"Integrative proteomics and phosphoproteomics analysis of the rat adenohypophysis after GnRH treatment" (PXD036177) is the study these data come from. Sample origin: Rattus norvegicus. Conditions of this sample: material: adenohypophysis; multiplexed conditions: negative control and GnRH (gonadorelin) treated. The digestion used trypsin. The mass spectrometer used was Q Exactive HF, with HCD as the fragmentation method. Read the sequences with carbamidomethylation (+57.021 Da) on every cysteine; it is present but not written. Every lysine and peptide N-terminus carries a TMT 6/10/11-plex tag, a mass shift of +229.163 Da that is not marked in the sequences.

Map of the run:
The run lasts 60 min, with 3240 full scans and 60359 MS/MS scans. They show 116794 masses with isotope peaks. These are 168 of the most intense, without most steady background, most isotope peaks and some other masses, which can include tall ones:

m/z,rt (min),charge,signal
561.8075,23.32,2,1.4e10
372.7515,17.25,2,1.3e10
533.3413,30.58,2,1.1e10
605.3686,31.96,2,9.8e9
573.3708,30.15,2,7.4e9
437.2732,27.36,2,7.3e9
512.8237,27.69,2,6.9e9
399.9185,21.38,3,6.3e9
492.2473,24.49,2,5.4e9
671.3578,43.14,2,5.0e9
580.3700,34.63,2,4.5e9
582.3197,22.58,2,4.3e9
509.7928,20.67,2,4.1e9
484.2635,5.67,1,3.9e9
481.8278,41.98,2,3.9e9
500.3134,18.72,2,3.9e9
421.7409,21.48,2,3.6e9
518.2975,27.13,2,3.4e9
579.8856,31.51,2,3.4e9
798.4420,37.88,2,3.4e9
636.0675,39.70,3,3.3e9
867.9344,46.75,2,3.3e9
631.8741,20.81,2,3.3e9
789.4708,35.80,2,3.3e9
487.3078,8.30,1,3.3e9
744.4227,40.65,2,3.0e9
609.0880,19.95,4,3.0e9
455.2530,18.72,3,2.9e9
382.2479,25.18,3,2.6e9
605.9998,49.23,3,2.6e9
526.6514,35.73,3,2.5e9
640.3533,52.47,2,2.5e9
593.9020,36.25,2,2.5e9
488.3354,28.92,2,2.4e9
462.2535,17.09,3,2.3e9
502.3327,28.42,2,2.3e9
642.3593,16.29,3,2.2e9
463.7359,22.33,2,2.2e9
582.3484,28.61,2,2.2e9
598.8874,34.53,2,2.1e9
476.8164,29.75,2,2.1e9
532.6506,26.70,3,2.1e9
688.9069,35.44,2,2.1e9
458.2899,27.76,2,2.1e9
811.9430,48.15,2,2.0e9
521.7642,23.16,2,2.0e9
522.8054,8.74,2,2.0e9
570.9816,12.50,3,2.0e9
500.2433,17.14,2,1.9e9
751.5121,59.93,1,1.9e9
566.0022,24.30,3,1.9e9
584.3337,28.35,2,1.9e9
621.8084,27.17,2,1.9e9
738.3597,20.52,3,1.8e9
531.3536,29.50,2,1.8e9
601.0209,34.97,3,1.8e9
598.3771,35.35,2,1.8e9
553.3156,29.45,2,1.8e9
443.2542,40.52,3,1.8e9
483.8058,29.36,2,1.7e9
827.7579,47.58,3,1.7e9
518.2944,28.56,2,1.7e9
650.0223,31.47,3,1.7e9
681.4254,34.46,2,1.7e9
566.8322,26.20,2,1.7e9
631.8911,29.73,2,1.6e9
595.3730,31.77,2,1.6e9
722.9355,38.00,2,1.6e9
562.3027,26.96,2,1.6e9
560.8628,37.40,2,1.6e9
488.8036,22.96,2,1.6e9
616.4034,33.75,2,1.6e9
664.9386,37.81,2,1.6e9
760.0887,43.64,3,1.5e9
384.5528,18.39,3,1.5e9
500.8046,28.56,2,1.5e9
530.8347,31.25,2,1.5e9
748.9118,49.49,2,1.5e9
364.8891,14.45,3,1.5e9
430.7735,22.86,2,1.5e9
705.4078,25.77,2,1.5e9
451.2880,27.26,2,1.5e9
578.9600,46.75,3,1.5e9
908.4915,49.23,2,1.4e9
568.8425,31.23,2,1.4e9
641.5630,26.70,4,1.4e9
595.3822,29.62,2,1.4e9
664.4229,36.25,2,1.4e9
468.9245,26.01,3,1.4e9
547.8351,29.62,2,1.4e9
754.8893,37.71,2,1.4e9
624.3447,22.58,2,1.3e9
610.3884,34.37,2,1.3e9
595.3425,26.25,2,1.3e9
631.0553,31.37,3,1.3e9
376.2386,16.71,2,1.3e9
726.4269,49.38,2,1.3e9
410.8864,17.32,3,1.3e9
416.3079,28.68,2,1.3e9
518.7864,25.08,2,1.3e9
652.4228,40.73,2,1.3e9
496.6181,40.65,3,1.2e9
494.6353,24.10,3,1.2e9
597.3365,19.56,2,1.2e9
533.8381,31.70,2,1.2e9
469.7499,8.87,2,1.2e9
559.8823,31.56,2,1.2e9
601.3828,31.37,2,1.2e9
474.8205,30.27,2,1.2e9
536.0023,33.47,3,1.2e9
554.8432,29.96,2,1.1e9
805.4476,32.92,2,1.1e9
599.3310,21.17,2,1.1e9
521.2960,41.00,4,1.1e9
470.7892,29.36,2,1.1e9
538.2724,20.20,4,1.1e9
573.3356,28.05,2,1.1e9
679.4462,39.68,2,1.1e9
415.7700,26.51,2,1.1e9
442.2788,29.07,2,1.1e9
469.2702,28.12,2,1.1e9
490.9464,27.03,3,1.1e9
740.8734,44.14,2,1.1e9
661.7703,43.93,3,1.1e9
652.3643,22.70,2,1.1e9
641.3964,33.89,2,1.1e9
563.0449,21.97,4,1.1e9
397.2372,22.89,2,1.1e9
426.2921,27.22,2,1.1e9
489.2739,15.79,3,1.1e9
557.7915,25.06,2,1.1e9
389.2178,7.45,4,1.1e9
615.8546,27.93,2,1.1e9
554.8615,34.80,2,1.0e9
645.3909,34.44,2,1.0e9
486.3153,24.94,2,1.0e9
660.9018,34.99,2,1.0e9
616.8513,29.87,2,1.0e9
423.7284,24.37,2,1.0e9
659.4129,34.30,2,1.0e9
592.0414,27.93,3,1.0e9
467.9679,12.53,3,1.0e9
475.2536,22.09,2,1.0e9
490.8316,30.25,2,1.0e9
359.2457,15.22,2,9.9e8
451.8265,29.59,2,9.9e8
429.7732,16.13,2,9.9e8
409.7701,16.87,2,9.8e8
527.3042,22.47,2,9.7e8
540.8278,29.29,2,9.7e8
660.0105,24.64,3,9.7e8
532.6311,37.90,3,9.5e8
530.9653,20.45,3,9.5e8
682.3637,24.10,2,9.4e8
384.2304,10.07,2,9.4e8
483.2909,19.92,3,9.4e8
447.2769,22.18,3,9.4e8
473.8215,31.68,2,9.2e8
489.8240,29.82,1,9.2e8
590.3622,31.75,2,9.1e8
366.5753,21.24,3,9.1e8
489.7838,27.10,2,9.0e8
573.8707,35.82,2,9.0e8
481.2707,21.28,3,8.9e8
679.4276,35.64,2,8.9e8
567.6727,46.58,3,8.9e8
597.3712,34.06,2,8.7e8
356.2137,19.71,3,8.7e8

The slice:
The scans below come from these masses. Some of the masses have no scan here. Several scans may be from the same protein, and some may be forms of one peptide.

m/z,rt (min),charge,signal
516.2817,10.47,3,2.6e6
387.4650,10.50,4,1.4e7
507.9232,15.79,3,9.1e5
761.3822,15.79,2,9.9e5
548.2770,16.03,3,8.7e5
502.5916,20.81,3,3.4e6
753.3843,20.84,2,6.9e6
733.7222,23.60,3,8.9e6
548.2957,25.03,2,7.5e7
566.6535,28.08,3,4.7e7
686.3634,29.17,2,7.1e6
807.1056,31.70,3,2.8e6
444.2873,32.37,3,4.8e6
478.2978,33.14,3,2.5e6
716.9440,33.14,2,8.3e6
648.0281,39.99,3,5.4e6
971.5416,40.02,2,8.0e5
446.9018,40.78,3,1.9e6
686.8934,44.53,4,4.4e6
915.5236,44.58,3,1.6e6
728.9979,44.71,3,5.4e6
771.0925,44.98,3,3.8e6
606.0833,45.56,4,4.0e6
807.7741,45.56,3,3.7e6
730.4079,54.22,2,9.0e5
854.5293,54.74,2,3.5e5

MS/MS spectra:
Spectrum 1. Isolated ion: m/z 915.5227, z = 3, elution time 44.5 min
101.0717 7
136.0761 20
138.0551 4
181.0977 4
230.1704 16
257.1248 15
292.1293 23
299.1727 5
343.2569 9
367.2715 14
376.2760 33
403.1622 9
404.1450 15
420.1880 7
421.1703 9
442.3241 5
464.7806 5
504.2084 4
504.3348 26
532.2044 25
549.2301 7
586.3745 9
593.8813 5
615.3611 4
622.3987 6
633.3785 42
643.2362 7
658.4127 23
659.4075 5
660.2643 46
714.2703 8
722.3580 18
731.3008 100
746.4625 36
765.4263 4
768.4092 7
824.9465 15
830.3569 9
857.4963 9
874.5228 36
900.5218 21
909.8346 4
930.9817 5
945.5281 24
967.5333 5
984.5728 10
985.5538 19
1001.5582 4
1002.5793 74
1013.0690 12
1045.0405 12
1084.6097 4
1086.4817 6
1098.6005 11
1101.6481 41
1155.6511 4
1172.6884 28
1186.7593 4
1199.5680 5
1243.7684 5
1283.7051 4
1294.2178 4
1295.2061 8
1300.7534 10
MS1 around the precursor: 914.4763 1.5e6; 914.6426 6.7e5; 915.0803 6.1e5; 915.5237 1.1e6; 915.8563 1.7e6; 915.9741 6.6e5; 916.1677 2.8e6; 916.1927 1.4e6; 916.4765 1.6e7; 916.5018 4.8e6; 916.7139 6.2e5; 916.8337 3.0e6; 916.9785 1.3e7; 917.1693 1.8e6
Proposed sequence: IVGSPFDPTTEQGPQIDKK
Estimated probability: 90%
Protein: Retinal dehydrogenase 2 (Aldh1a2, Q63639)
What each peak is:
101.0717: immonium Q
230.1704: whole tag
343.2569: b1
367.2715: y2^2+
376.2760: y1
442.3241: b2
586.3745: b4
593.8813: y6^2+
622.3987: y7^2+
900.5218: y12^2+
909.8346: parent-NH3^3+
945.5281: b7
1186.7593: y6
1243.7684: y7

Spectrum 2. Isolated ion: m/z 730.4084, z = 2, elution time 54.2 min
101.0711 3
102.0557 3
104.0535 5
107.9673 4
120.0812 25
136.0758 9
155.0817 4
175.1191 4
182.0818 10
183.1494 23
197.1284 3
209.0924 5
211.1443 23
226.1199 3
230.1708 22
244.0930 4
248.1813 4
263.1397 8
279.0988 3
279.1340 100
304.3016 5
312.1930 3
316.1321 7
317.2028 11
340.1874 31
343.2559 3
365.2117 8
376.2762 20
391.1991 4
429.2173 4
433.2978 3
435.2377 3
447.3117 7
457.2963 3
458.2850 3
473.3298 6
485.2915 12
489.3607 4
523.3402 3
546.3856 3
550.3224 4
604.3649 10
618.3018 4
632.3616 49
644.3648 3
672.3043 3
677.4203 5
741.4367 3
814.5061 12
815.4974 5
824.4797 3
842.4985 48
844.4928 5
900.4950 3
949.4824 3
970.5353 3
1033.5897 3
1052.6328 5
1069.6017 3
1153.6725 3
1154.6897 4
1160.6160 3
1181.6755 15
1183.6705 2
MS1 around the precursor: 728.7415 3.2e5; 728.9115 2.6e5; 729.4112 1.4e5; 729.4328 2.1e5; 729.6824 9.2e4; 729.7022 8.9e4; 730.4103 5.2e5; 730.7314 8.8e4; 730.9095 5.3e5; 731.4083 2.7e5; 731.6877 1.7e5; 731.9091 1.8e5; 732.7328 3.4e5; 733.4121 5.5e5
Proposed sequence: SPAFPLPLEPY
Estimated probability: 99%
Protein: General transcription factor 3C polypeptide 1 (Gtf3c1, Q63505)
What each peak is:
102.0557: immonium E
120.0812: immonium F
136.0758: immonium Y
182.0818: y1
183.1494: PL-CO internal
211.1443: PL internal
230.1708: whole tag
279.1340: y2
317.2028: b1
340.1874: PLE internal
457.2963: a3
485.2915: b3
550.3224: PLPLE internal
604.3649: a4
632.3616: b4
814.5061: a6
824.4797: b6-H2O
842.4985: b6
1052.6328: b8
1181.6755: b9

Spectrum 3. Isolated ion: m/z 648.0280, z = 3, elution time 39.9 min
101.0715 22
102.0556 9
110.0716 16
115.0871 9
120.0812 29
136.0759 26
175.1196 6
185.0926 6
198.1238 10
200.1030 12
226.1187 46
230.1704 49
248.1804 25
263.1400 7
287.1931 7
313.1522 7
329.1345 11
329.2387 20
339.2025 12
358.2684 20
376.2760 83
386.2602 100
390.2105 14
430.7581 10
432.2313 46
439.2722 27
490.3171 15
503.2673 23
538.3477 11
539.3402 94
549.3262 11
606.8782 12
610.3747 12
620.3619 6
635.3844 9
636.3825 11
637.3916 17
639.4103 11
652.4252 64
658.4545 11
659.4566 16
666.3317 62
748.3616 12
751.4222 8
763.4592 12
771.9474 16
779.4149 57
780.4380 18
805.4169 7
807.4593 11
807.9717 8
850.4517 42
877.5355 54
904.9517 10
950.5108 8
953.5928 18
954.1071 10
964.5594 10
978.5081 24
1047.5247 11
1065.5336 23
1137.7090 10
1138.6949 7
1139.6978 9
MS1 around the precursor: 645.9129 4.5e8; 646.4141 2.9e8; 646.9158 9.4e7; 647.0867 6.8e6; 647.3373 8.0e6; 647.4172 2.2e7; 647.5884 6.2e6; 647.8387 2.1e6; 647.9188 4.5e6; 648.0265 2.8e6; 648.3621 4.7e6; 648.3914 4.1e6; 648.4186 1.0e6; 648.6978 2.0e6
Proposed sequence: SN(+0.98)AYLAQSPQLYK
Estimated probability: 98%
Protein: Aspartate--tRNA ligase, cytoplasmic (Dars1, P15178)
What each peak is:
101.0715: immonium Q
136.0759: immonium Y
185.0926: SP internal
198.1238: PQ-CO internal
200.1030: AQ internal
226.1187: PQ internal
230.1704: whole tag
313.1522: QSP internal
339.2025: PQL internal
358.2684: y1-H2O
376.2760: y1
430.7581: y5-NH3^2+
432.2313: b2
439.2722: y5^2+
503.2673: b3
539.3402: y2
652.4252: y3
666.3317: b4
751.4222: a5
763.4592: y4-NH3
779.4149: b5
850.4517: b6
877.5355: y5
950.5108: a7
964.5594: y6
978.5081: b7
1047.5247: b8-H2O
1065.5336: b8

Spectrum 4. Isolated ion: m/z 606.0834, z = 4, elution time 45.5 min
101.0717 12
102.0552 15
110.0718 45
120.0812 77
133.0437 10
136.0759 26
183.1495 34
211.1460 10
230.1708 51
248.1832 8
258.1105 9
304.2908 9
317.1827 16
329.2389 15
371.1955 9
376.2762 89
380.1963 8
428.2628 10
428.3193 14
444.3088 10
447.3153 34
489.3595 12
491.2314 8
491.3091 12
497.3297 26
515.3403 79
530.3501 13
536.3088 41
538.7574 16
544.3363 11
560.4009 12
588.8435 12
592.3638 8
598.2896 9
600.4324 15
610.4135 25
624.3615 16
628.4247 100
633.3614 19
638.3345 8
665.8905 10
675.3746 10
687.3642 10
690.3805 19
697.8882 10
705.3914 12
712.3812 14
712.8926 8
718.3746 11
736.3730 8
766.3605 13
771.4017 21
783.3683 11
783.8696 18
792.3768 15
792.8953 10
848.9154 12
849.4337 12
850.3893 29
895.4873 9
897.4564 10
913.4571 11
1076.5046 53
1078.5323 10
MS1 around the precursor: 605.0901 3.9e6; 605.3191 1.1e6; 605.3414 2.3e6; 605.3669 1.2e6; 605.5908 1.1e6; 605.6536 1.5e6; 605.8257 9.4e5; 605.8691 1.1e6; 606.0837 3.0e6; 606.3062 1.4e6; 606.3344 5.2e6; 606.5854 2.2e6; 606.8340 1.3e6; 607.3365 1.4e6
Proposed sequence: VVSLPLQEIHPECGPCK
Estimated probability: 99%
Protein: General transcription factor 3C polypeptide 1 (Gtf3c1, Q63505)
What each peak is:
101.0717: immonium Q
102.0552: immonium E
110.0718: immonium H
133.0437: immonium C(cam)
183.1495: LP-CO internal
211.1460: LP internal
230.1708: whole tag
258.1105: QE internal
317.1827: y3^2+
329.2389: b1
371.1955: LQE internal
376.2762: y1
380.1963: EIH internal
497.3297: b3-H2O
515.3403: b3
536.3088: y2
538.7574: y7^2+
598.2896: y8-H2O^2+
600.4324: a4
610.4135: b4-H2O
628.4247: b4
633.3614: y3
690.3805: y4
783.3683: y11-H2O^2+
783.8696: y11-NH3^2+
792.3768: y11^2+
848.9154: y12^2+
897.4564: y13^2+
1076.5046: y7

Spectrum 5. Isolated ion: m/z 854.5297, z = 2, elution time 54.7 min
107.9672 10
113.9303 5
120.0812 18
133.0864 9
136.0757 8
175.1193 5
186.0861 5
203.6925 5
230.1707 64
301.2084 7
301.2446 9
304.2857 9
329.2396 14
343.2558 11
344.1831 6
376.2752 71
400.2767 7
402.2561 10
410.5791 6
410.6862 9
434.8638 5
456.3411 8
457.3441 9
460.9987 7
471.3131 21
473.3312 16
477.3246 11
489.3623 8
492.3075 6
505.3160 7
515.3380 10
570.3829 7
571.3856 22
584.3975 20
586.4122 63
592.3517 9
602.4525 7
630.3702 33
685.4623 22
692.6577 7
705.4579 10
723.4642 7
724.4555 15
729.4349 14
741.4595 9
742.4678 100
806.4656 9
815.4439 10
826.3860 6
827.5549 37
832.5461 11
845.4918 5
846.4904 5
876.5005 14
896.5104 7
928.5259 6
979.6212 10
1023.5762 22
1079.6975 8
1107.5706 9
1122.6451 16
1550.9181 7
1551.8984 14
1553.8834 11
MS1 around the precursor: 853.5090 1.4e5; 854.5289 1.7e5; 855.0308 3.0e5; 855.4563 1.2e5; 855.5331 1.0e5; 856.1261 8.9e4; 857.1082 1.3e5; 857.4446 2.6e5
Proposed sequence: ATLDVFFVPLK
Estimated probability: 99%
Protein: CDKN2A-interacting protein (Cdkn2aip, Q5U2X0)
What each peak is:
120.0812: immonium F
230.1707: whole tag
301.2084: b1
376.2752: y1
402.2561: b2
489.3623: y2
515.3380: b3
586.4122: y3
630.3702: b4
729.4349: b5
832.5461: y5
876.5005: b6
979.6212: y6
1023.5762: b7
1122.6451: b8

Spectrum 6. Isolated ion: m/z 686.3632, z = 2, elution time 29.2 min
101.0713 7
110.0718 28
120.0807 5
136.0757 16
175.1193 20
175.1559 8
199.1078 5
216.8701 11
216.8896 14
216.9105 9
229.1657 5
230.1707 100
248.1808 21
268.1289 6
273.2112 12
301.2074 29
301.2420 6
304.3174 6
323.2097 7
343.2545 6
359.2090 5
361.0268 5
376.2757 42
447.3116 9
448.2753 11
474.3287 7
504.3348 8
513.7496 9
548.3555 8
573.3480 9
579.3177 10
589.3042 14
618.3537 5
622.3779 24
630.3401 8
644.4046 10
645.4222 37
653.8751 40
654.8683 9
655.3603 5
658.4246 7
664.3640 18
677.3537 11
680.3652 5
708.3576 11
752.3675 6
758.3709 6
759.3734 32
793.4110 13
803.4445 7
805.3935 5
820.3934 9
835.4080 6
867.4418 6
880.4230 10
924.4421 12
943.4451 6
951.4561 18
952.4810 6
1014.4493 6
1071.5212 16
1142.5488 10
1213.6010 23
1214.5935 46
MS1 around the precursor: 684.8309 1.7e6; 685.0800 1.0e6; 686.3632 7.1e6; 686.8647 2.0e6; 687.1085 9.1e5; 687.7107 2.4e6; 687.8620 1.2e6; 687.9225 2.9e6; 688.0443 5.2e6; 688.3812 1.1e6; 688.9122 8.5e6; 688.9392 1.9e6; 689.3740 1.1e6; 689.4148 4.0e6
Proposed sequence: AFMECQK
Estimated probability: 99%
Protein: General transcription factor 3C polypeptide 1 (Gtf3c1, Q63505)
What each peak is:
101.0713: immonium Q
120.0807: immonium F
230.1707: whole tag
273.2112: a1
301.2074: b1
376.2757: y1
448.2753: b2
504.3348: y2
579.3177: b3
664.3640: y3
677.3537: parent-H2O^2+
680.3652: a4
708.3576: b4
793.4110: y4
924.4421: y5
1071.5212: y6

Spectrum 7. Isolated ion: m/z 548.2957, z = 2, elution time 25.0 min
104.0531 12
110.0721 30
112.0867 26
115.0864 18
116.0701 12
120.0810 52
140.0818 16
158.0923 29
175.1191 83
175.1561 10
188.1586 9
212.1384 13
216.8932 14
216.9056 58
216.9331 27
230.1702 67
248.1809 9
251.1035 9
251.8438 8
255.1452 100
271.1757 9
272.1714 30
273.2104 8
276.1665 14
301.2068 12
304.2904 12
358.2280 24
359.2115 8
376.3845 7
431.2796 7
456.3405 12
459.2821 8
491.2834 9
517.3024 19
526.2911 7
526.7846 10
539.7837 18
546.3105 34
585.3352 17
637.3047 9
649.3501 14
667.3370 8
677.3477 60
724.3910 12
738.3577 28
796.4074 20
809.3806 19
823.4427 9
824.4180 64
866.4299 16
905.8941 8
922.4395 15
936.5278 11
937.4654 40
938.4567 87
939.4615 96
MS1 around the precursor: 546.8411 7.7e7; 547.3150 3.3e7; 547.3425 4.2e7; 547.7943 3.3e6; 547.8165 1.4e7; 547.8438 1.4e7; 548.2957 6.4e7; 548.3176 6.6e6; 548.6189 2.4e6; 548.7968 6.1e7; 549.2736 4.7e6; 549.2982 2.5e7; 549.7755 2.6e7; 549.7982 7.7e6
Proposed sequence: QTSMFPR
Estimated probability: 98%
Protein: Aspartate--tRNA ligase, cytoplasmic (Dars1, P15178)
What each peak is:
104.0531: immonium M
112.0867: immonium R-NH3
120.0810: immonium F
158.0923: y1-NH3
175.1191: y1
230.1702: whole tag
255.1452: y2-NH3
272.1714: y2
358.2280: b1
431.2796: a2
459.2821: b2
539.7837: parent-NH3^2+
546.3105: b3
637.3047: y5
649.3501: a4
677.3477: b4
738.3577: y6
824.4180: b5

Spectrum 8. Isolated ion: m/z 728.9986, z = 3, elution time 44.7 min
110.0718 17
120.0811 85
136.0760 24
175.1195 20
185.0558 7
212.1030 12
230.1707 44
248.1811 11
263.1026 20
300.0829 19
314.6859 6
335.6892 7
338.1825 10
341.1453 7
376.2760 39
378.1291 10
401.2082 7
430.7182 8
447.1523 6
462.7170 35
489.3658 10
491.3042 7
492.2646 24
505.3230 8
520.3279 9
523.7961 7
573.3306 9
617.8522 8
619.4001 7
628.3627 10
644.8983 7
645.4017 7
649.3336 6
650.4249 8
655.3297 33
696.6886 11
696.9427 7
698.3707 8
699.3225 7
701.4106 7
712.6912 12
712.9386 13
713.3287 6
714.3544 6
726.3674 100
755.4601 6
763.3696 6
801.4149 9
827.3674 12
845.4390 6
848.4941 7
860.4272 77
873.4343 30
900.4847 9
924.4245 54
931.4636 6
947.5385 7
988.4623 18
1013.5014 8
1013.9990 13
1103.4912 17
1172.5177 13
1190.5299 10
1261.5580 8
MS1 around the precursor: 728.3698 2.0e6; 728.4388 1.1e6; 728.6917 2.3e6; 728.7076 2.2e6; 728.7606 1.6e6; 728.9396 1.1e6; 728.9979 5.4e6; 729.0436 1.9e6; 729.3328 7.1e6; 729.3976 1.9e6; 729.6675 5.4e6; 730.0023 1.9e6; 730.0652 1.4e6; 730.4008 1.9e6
Proposed sequence: FDYAFDDSAPNEM(+15.99)VYR
Estimated probability: 99%
Protein: Kinesin-like protein KIF2A (Kif2a, Q9WV63)
What each peak is:
120.0811: immonium F
136.0760: immonium Y
175.1195: y1
212.1030: PN internal
230.1707: whole tag
263.1026: FD internal
338.1825: y2
341.1453: PNE internal
378.1291: FDD internal
430.7182: y7-CH4SO^2+
462.7170: y7^2+
492.2646: b2
649.3336: y5-CH4SO
655.3297: b3
698.3707: a4
713.3287: y5
726.3674: b4
763.3696: y6-CH4SO
827.3674: y6
845.4390: a5
860.4272: y7-CH4SO
873.4343: b5
924.4245: y7
931.4636: y8-CH4SO
988.4623: b6
1103.4912: b7
1172.5177: b8-H2O
1190.5299: b8
1261.5580: b9

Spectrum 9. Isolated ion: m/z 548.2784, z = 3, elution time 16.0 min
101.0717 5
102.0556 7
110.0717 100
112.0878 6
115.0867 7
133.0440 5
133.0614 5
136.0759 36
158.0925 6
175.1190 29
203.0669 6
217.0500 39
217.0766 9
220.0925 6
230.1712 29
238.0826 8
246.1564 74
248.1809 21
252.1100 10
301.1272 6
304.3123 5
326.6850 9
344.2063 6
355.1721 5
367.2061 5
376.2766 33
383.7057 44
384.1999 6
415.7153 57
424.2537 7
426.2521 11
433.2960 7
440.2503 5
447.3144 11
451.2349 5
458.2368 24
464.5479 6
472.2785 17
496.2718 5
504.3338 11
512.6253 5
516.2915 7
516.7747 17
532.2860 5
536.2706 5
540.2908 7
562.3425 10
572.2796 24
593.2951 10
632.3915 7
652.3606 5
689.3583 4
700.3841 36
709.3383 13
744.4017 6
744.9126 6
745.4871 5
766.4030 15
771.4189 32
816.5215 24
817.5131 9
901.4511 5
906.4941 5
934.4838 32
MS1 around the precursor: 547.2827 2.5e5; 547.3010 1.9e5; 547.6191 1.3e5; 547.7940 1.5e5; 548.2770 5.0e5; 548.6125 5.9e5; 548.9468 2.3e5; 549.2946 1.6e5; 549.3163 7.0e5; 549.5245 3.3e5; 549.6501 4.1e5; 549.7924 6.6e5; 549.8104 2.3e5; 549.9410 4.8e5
Proposed sequence: QNIDAYHNPDAR
Estimated probability: 99%
Protein: Centrosome and spindle pole associated protein 1 (Cspp1, F1LPI1)
What each peak is:
101.0717: immonium Q
110.0717: immonium H
112.0878: immonium R-NH3
136.0759: immonium Y
158.0925: y1-NH3
175.1190: y1
230.1712: whole tag
246.1564: y2
252.1100: HN internal
301.1272: YH internal
355.1721: y6^2+
458.2368: y4
536.2706: b7^2+
572.2796: y5
593.2951: b8^2+
700.3841: b4
709.3383: y6
771.4189: b5
906.4941: a6
934.4838: b6

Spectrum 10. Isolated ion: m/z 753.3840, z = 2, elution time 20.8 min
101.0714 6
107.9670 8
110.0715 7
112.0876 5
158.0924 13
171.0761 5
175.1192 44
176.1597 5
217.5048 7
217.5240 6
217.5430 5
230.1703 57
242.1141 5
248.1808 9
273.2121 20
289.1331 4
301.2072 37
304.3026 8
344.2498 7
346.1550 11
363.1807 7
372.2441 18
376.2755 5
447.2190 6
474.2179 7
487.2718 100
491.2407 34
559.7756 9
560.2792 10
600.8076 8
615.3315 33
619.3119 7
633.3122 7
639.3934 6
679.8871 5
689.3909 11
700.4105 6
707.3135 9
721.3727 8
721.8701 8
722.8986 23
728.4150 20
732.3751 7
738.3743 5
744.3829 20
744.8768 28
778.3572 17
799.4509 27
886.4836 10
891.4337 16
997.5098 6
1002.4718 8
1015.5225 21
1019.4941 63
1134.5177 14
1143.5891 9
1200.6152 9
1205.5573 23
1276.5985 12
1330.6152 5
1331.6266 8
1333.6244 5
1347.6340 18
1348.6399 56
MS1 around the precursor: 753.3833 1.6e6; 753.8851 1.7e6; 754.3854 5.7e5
Proposed sequence: AADQIASEQGMR
Estimated probability: 99%
Protein: Golgin subfamily A member 1 (Golga1, A6JEW1)
What each peak is:
101.0714: immonium Q
112.0876: immonium R-NH3
158.0924: y1-NH3
175.1192: y1
230.1703: whole tag
273.2121: a1
289.1331: y2-NH3
301.2072: b1
344.2498: a2
346.1550: y3-NH3
363.1807: y3
372.2441: b2
474.2179: y4-NH3
487.2718: b3
491.2407: y4
615.3315: b4
707.3135: y6
728.4150: b5
744.3829: parent-H2O^2+
778.3572: y7
799.4509: b6
886.4836: b7
891.4337: y8
997.5098: b8-H2O
1002.4718: y9-NH3
1015.5225: b8
1019.4941: y9
1134.5177: y10
1143.5891: b9
1200.6152: b10
1205.5573: y11

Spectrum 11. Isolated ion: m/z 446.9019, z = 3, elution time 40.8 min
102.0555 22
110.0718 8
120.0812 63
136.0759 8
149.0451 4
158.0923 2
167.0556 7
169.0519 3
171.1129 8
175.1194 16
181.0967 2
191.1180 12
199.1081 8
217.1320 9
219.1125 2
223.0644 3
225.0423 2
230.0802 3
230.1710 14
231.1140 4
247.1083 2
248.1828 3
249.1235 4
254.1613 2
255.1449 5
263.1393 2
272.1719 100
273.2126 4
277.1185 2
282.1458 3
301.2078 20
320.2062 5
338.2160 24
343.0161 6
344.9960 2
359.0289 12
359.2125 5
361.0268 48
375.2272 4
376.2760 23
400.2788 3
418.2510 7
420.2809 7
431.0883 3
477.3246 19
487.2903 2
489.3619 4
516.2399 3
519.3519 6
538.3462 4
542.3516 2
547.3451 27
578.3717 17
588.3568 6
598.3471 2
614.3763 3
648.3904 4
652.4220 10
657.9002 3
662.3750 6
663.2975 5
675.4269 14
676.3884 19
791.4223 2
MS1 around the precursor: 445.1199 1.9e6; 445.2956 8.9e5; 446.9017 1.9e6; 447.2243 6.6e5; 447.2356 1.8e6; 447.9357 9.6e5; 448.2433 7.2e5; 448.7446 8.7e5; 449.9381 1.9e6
Proposed sequence: AFVEFEDPR
Estimated probability: 99%
Protein: Serine/arginine-rich splicing factor 1 (Srsf1, A0A8I6GMR8)
What each peak is:
102.0555: immonium E
120.0812: immonium F
158.0923: y1-NH3
175.1194: y1
230.1710: whole tag
249.1235: EF-CO internal
254.1613: y2-H2O
255.1449: y2-NH3
272.1719: y2
273.2126: a1
277.1185: EF internal
301.2078: b1
420.2809: a2
516.2399: y4
519.3519: a3
547.3451: b3
648.3904: a4
676.3884: b4

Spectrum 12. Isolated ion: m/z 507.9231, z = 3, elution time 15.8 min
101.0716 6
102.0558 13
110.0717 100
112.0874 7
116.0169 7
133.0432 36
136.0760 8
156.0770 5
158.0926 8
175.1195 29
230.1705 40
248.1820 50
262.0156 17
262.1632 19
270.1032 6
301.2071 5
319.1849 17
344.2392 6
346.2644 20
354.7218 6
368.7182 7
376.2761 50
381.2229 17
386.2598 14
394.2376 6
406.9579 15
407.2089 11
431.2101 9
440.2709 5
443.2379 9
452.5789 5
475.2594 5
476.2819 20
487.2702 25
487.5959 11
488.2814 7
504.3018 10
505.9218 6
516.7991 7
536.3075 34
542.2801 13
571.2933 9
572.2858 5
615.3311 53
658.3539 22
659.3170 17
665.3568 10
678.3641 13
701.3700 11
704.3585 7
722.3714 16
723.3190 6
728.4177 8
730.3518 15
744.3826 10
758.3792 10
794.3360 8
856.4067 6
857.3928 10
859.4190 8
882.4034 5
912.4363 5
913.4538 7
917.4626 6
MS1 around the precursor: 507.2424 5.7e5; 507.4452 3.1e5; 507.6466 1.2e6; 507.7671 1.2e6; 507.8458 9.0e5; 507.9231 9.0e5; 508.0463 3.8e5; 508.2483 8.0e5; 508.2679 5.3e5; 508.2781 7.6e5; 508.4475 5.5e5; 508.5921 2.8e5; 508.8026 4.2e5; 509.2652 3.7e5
Compared with scan 10, the neutral mass is about 15.99 Da heavier. Shared peaks include that scan's b1, b3, b4, b5 and y1. Shifted by that mass: that scan's y6 to 723.3190, y7 to 794.3360.
Proposed sequence: AADQIASEQGM(+15.99)R
Estimated probability: 90%
Protein: Golgin subfamily A member 1 (Golga1, A6JEW1)
What each peak is:
101.0716: immonium Q
102.0558: immonium E
112.0874: immonium R-NH3
158.0926: y1-NH3
175.1195: y1
230.1705: whole tag
301.2071: b1
443.2379: y4-CH4SO
487.2702: b3
615.3311: b4
723.3190: y6
728.4177: b5
730.3518: y7-CH4SO
794.3360: y7

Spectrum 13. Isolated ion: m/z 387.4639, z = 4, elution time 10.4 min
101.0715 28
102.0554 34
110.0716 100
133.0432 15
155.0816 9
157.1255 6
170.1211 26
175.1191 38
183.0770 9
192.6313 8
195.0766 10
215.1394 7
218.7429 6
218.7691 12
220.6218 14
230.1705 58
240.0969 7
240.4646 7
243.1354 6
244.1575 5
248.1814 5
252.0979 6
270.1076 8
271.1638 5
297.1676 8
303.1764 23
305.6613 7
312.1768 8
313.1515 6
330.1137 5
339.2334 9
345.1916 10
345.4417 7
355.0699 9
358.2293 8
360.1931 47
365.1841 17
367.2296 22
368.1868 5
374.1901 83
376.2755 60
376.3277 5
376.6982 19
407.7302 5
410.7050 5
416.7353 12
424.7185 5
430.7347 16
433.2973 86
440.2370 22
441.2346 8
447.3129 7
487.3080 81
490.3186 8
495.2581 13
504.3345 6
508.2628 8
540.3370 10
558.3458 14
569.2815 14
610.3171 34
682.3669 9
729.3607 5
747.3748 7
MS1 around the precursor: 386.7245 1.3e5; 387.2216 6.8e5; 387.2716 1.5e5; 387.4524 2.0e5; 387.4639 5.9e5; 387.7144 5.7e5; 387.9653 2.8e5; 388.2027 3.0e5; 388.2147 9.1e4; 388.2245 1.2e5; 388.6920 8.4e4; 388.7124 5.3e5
Proposed sequence: HQQELLEHQR
Estimated probability: 99%
Protein: Histone deacetylase 4 (Hdac4, Q99P99)
What each peak is:
101.0715: immonium Q
102.0554: immonium E
110.0716: immonium H
175.1191: y1
220.6218: y3^2+
230.1705: whole tag
303.1764: y2
312.1768: b3^2+
339.2334: a1
367.2296: b1
368.1868: b4-NH3^2+
376.6982: b4^2+
440.2370: y3
569.2815: y4
682.3669: y5

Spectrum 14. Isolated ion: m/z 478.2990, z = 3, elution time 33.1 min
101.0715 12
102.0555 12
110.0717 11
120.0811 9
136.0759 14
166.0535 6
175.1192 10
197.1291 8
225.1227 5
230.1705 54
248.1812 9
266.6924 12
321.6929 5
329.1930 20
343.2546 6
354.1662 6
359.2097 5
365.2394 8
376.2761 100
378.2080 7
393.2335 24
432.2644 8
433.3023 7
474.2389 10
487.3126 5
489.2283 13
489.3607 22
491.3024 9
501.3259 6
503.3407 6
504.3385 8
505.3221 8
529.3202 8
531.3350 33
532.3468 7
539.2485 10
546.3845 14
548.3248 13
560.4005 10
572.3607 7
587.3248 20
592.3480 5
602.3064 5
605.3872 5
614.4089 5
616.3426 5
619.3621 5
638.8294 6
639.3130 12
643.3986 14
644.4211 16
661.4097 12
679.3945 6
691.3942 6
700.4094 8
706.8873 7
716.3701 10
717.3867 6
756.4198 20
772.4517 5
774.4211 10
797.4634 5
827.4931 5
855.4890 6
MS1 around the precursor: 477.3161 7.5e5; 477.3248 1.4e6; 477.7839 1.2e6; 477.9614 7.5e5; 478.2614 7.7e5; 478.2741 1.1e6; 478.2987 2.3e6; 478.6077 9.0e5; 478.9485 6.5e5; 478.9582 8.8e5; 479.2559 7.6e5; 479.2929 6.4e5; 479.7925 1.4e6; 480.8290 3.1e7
Proposed sequence: TTVIQDGIK
Estimated probability: 99%
Protein: General transcription factor 3C polypeptide 1 (Gtf3c1, Q63505)
What each peak is:
101.0715: immonium Q
230.1705: whole tag
376.2761: y1
432.2644: b2
489.3607: y2
503.3407: a3
531.3350: b3
546.3845: y3
643.3986: y4-H2O
644.4211: b4
661.4097: y4

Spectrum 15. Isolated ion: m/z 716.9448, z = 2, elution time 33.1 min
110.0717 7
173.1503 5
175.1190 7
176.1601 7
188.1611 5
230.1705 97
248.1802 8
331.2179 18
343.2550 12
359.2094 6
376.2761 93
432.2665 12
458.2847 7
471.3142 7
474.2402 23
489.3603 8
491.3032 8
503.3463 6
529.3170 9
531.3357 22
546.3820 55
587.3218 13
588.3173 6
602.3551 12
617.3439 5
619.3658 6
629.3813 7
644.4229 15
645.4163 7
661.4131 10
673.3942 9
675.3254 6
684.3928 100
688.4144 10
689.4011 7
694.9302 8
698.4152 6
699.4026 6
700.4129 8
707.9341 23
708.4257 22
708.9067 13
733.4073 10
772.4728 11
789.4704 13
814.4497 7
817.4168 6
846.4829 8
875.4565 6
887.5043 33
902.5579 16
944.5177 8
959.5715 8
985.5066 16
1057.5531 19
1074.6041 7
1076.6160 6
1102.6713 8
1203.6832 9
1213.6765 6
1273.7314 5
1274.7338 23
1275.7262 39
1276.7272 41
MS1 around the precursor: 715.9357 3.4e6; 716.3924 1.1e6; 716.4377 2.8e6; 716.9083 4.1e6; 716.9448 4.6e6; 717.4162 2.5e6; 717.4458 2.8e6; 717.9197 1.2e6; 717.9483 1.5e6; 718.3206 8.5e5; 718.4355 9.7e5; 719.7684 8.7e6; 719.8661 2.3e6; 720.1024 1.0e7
The same neutral mass as scan 14, at another charge and at about the same time. Recurring here: that scan's b2, b3, b4, y1, y2, y3 and y4.
Proposed sequence: TTVIQDGIK
Estimated probability: 99%
Protein: General transcription factor 3C polypeptide 1 (Gtf3c1, Q63505)
What each peak is:
230.1705: whole tag
331.2179: b1
376.2761: y1
432.2665: b2
489.3603: y2
503.3463: a3
531.3357: b3
546.3820: y3
644.4229: b4
661.4131: y4
707.9341: parent-H2O^2+
708.4257: parent-NH3^2+
772.4728: b5
789.4704: y5
887.5043: b6
902.5579: y6
944.5177: b7
1102.6713: y8
Probable second peptide in the scan: EDILNAGDK, 2+, precursor 716.91. Ions: b2 474.2402, y2 491.3032, b3 587.3218, y4 619.3658, b4 700.4129, y5 733.4073, b5 814.4497, y7 959.5715, y8 1074.6041

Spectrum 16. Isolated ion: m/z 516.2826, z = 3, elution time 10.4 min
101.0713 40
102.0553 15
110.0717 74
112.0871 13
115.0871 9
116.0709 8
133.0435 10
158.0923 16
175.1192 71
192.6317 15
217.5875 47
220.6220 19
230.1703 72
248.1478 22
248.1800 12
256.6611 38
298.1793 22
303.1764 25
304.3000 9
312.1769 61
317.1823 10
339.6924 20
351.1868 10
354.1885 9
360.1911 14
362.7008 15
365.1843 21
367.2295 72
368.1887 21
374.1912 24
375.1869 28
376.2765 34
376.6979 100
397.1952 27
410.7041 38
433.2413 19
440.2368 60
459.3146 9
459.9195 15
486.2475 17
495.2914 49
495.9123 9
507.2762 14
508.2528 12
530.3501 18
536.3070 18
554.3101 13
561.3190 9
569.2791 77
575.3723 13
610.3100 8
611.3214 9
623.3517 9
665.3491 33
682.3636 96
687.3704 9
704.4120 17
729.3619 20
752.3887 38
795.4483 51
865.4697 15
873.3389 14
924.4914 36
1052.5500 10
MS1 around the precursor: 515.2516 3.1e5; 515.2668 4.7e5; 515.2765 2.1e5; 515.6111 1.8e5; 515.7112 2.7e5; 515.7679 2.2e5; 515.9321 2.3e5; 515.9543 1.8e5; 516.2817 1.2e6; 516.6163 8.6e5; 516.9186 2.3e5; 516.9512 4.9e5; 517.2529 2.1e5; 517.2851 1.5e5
The same neutral mass as scan 13, at another charge and at about the same time. Shared peaks include scan 13's b3^2+, b4^2+, y1, y2, y3, y3^2+, y4 and y5.
Proposed sequence: HQQELLEHQR
Estimated probability: 99%
Protein: Histone deacetylase 4 (Hdac4, Q99P99)
What each peak is:
101.0713: immonium Q
102.0553: immonium E
110.0717: immonium H
112.0871: immonium R-NH3
158.0923: y1-NH3
175.1192: y1
220.6220: y3^2+
230.1703: whole tag
248.1478: b2^2+
303.1764: y2
312.1769: b3^2+
367.2295: b1
368.1887: b4-NH3^2+
376.6979: b4^2+
433.2413: b5^2+
440.2368: y3
495.2914: b2
508.2528: LEHQ internal
569.2791: y4
623.3517: b3
682.3636: y5
752.3887: b4
795.4483: y6
865.4697: b5
924.4914: y7
1052.5500: y8

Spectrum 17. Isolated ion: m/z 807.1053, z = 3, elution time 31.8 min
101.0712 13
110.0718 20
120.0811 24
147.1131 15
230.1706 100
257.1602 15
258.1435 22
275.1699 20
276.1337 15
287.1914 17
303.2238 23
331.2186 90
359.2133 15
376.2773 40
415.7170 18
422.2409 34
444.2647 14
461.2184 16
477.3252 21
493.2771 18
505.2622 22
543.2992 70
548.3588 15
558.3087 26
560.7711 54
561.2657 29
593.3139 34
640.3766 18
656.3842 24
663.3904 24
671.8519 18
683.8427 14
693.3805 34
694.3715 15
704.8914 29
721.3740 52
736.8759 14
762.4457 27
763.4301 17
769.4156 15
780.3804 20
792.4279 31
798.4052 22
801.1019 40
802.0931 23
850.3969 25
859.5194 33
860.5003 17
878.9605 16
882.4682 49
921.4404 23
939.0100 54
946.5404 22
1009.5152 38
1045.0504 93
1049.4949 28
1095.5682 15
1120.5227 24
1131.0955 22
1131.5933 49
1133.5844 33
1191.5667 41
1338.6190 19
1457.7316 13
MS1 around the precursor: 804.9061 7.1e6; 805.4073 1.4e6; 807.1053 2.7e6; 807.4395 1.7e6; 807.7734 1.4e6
Proposed sequence: TPDLPEEECVKGETK
Estimated probability: 99%
Protein: Telomeric repeat-binding factor 2-interacting protein 1 (Terf2ip, Q5EAN7)
What each peak is:
230.1706: whole tag
303.2238: a1
331.2186: b1
376.2773: y1
477.3252: y2
543.2992: b3
640.3766: y7^2+
656.3842: b4
663.3904: y4
704.8914: y8^2+
769.4156: y9^2+
801.1019: parent-H2O^3+
878.9605: b11^2+
882.4682: b6
939.0100: y12^2+
1045.0504: y14^2+

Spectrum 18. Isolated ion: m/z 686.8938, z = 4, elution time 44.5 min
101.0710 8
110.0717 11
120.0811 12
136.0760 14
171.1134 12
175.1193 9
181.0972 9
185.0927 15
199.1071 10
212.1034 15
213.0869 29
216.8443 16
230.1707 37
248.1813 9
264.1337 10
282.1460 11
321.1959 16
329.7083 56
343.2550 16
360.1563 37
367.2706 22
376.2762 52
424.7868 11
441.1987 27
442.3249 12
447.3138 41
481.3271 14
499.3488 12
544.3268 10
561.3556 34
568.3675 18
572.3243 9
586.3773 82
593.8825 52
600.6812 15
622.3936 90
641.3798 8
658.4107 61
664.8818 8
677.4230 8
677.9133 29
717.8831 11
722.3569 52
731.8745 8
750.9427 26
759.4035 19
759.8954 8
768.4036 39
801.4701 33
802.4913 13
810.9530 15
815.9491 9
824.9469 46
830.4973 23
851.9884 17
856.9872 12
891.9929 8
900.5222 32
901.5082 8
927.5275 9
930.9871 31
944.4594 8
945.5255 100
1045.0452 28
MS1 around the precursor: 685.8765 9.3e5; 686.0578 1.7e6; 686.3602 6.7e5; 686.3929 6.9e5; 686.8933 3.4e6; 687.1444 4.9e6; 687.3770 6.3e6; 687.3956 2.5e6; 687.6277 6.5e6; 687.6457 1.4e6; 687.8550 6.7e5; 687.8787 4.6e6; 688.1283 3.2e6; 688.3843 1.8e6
The same neutral mass as scan 1, at another charge and at about the same time. Shared peaks include scan 1's b2, b4, b7, y1, y2^2+, y6^2+, y7^2+ and y12^2+.
Proposed sequence: IVGSPFDPTTEQGPQIDKK
Estimated probability: 99%
Protein: Retinal dehydrogenase 2 (Aldh1a2, Q63639)
What each peak is:
101.0710: immonium Q
120.0811: immonium F
171.1134: PT-CO internal
181.0972: PT-H2O internal
185.0927: SP internal
199.1071: PT internal
213.0869: DP internal
230.1707: whole tag
343.2550: b1
360.1563: PFD internal
367.2706: y2^2+
376.2762: y1
424.7868: y3^2+
442.3249: b2
481.3271: y4^2+
499.3488: b3
568.3675: b4-H2O
586.3773: b4
593.8825: y6^2+
600.6812: y12^3+
622.3936: y7^2+
677.4230: y8-H2O^2+
677.9133: y8-NH3^2+
750.9427: y9^2+
801.4701: y10^2+
830.4973: b6
851.9884: y11^2+
900.5222: y12^2+
945.5255: b7

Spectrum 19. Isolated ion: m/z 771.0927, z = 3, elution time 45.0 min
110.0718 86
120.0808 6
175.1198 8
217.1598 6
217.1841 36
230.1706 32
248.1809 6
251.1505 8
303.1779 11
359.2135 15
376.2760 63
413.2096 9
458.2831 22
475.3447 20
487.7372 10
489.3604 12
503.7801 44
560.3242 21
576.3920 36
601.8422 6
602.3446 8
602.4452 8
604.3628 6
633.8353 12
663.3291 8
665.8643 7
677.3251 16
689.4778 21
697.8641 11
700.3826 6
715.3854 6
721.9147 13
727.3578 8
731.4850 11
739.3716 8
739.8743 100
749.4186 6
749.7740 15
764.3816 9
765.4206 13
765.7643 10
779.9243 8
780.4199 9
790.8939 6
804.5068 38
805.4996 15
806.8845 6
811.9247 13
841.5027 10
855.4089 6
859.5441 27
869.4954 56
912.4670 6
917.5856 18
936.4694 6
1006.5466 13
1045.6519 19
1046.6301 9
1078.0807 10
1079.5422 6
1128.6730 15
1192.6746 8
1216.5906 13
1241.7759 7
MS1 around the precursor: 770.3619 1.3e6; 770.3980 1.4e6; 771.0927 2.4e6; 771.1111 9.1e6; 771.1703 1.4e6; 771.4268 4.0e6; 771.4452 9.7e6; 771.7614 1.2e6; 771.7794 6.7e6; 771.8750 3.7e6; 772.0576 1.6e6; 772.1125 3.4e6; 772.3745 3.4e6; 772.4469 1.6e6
Proposed sequence: LEQDLSGEDHVQELLK
Estimated probability: 98%
Protein: Golgin subfamily A member 1 (Golga1, A6JEW1)
What each peak is:
110.0718: immonium H
230.1706: whole tag
376.2760: y1
489.3604: y2
602.4452: y3
677.3251: b10^2+
715.3854: b4
731.4850: y4
765.4206: parent-NH3^3+
790.8939: b12^2+
855.4089: b13^2+
859.5441: y5
1192.6746: y8-H2O
1216.5906: b9
Probable second peptide in the scan: EVPNTVHLM(+15.99)QLDITVK, 3+, precursor 771.11. Ions: b2 458.2831, y2 475.3447, y3 576.3920, y4 689.4778, y5 804.5068, b6 869.4954, y6 917.5856, b7 1006.5466, y7 1045.6519

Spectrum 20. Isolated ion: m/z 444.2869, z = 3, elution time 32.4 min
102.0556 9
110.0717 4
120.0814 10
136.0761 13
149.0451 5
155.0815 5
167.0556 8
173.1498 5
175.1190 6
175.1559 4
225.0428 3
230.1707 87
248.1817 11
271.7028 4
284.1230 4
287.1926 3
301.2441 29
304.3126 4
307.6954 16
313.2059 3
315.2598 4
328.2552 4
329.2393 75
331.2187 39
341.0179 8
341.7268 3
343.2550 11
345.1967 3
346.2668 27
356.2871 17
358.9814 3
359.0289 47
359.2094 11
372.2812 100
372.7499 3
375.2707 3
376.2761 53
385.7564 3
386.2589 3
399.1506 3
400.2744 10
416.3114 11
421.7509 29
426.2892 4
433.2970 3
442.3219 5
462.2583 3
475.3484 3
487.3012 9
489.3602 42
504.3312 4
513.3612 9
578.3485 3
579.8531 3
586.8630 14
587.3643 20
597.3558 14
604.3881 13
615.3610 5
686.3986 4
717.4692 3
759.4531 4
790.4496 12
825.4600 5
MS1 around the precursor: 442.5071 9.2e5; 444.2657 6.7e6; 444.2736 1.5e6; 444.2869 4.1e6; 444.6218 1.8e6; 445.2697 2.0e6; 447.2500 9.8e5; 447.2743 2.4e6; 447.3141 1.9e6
Proposed sequence: IRDIDLK
Estimated probability: 98%
Protein: Serine/arginine-rich splicing factor 1 (Srsf1, A0A8I6GMR8)
What each peak is:
230.1707: whole tag
307.6954: b3^2+
315.2598: a1
343.2550: b1
376.2761: y1
421.7509: b5^2+
489.3602: y2
587.3643: y3-NH3
597.3558: b3-NH3
604.3881: y3
717.4692: y4
825.4600: b5-NH3

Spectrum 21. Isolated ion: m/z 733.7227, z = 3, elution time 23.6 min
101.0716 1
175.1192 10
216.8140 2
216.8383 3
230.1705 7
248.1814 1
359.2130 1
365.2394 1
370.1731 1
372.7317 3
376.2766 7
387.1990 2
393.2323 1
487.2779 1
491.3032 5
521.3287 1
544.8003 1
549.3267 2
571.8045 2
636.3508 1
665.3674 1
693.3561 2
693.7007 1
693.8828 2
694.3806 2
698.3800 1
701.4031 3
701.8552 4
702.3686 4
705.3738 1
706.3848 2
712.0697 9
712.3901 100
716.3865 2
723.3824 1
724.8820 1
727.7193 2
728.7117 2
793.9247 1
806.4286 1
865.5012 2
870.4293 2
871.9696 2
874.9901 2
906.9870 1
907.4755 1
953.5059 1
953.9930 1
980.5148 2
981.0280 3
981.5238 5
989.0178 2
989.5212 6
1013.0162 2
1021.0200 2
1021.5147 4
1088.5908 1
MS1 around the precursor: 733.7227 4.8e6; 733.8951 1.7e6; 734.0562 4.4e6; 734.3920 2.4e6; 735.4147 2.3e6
Proposed sequence: YGVSSM(+15.99)IQSQEKPDR
Estimated probability: 99%
Protein: Aspartate--tRNA ligase, cytoplasmic (Dars1, P15178)
What each peak is:
101.0716: immonium Q
175.1192: y1
230.1705: whole tag
365.2394: a1
370.1731: y3-NH3
372.7317: y4^2+
387.1990: y3
393.2323: b1
521.3287: a3
544.8003: y7^2+
549.3267: b3
636.3508: b4
665.3674: y9^2+
705.3738: b5-H2O
712.3901: parent-CH4SO^3+
723.3824: b5
727.7193: parent-H2O^3+
806.4286: b6-CH4SO
870.4293: b6
906.9870: b12^2+
1013.0162: b14^2+
1088.5908: y7

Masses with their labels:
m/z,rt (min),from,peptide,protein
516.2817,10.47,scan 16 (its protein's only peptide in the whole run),HQQELLEHQR,Hdac4 (rests on one peptide)
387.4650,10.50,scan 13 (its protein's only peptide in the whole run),HQQELLEHQR,Hdac4 (rests on one peptide)
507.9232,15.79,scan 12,AADQIASEQGM(+15.99)R,Golga1
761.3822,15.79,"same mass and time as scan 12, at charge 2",AADQIASEQGM(+15.99)R,Golga1
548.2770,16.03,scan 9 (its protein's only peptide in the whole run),QNIDAYHNPDAR,Cspp1 (rests on one peptide)
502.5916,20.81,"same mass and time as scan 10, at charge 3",AADQIASEQGMR,Golga1
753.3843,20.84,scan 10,AADQIASEQGMR,Golga1
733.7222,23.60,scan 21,YGVSSM(+15.99)IQSQEKPDR,Dars1
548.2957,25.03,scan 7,QTSMFPR,Dars1
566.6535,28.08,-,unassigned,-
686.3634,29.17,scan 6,AFMECQK,Gtf3c1
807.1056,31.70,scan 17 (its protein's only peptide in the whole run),TPDLPEEECVKGETK,Terf2ip (rests on one peptide)
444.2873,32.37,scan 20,IRDIDLK,Srsf1
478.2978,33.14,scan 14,TTVIQDGIK,Gtf3c1
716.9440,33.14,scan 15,TTVIQDGIK,Gtf3c1
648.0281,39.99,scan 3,SN(+0.98)AYLAQSPQLYK,Dars1
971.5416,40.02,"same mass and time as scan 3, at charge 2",SN(+0.98)AYLAQSPQLYK,Dars1
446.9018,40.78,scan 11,AFVEFEDPR,Srsf1
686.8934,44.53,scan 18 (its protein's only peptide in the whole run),IVGSPFDPTTEQGPQIDKK,Aldh1a2 (rests on one peptide)
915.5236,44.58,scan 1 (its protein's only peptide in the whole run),IVGSPFDPTTEQGPQIDKK,Aldh1a2 (rests on one peptide)
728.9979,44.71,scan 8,FDYAFDDSAPNEM(+15.99)VYR,Kif2a
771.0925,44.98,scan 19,LEQDLSGEDHVQELLK,Golga1
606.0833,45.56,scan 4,VVSLPLQEIHPECGPCK,Gtf3c1
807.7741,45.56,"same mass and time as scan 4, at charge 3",VVSLPLQEIHPECGPCK,Gtf3c1
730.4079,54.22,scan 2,SPAFPLPLEPY,Gtf3c1
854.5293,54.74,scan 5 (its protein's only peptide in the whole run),ATLDVFFVPLK,Cdkn2aip (rests on one peptide)

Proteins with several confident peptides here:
- Scans 2, 4, 6, 14 and 15: 4 peptides of General transcription factor 3C polypeptide 1 (Gtf3c1, Q63505). These scans cover residues 32-42, 305-321, 676-684 and 1460-1466 of its 2148 residues.
- Scans 3, 7 and 21: 3 peptides of Aspartate--tRNA ligase, cytoplasmic (Dars1, P15178). These scans cover residues 29-43, 242-254 and 488-494 of its 501 residues.
- Scans 10, 12 and 19: 2 peptides of Golgin subfamily A member 1 (Golga1, A6JEW1). These scans cover residues 307-322 and 427-438 of its 758 residues.
- Scans 11 and 20: 2 peptides of Serine/arginine-rich splicing factor 1 (Srsf1, A0A8I6GMR8). These scans cover residues 42-48 and 57-65 of its 253 residues.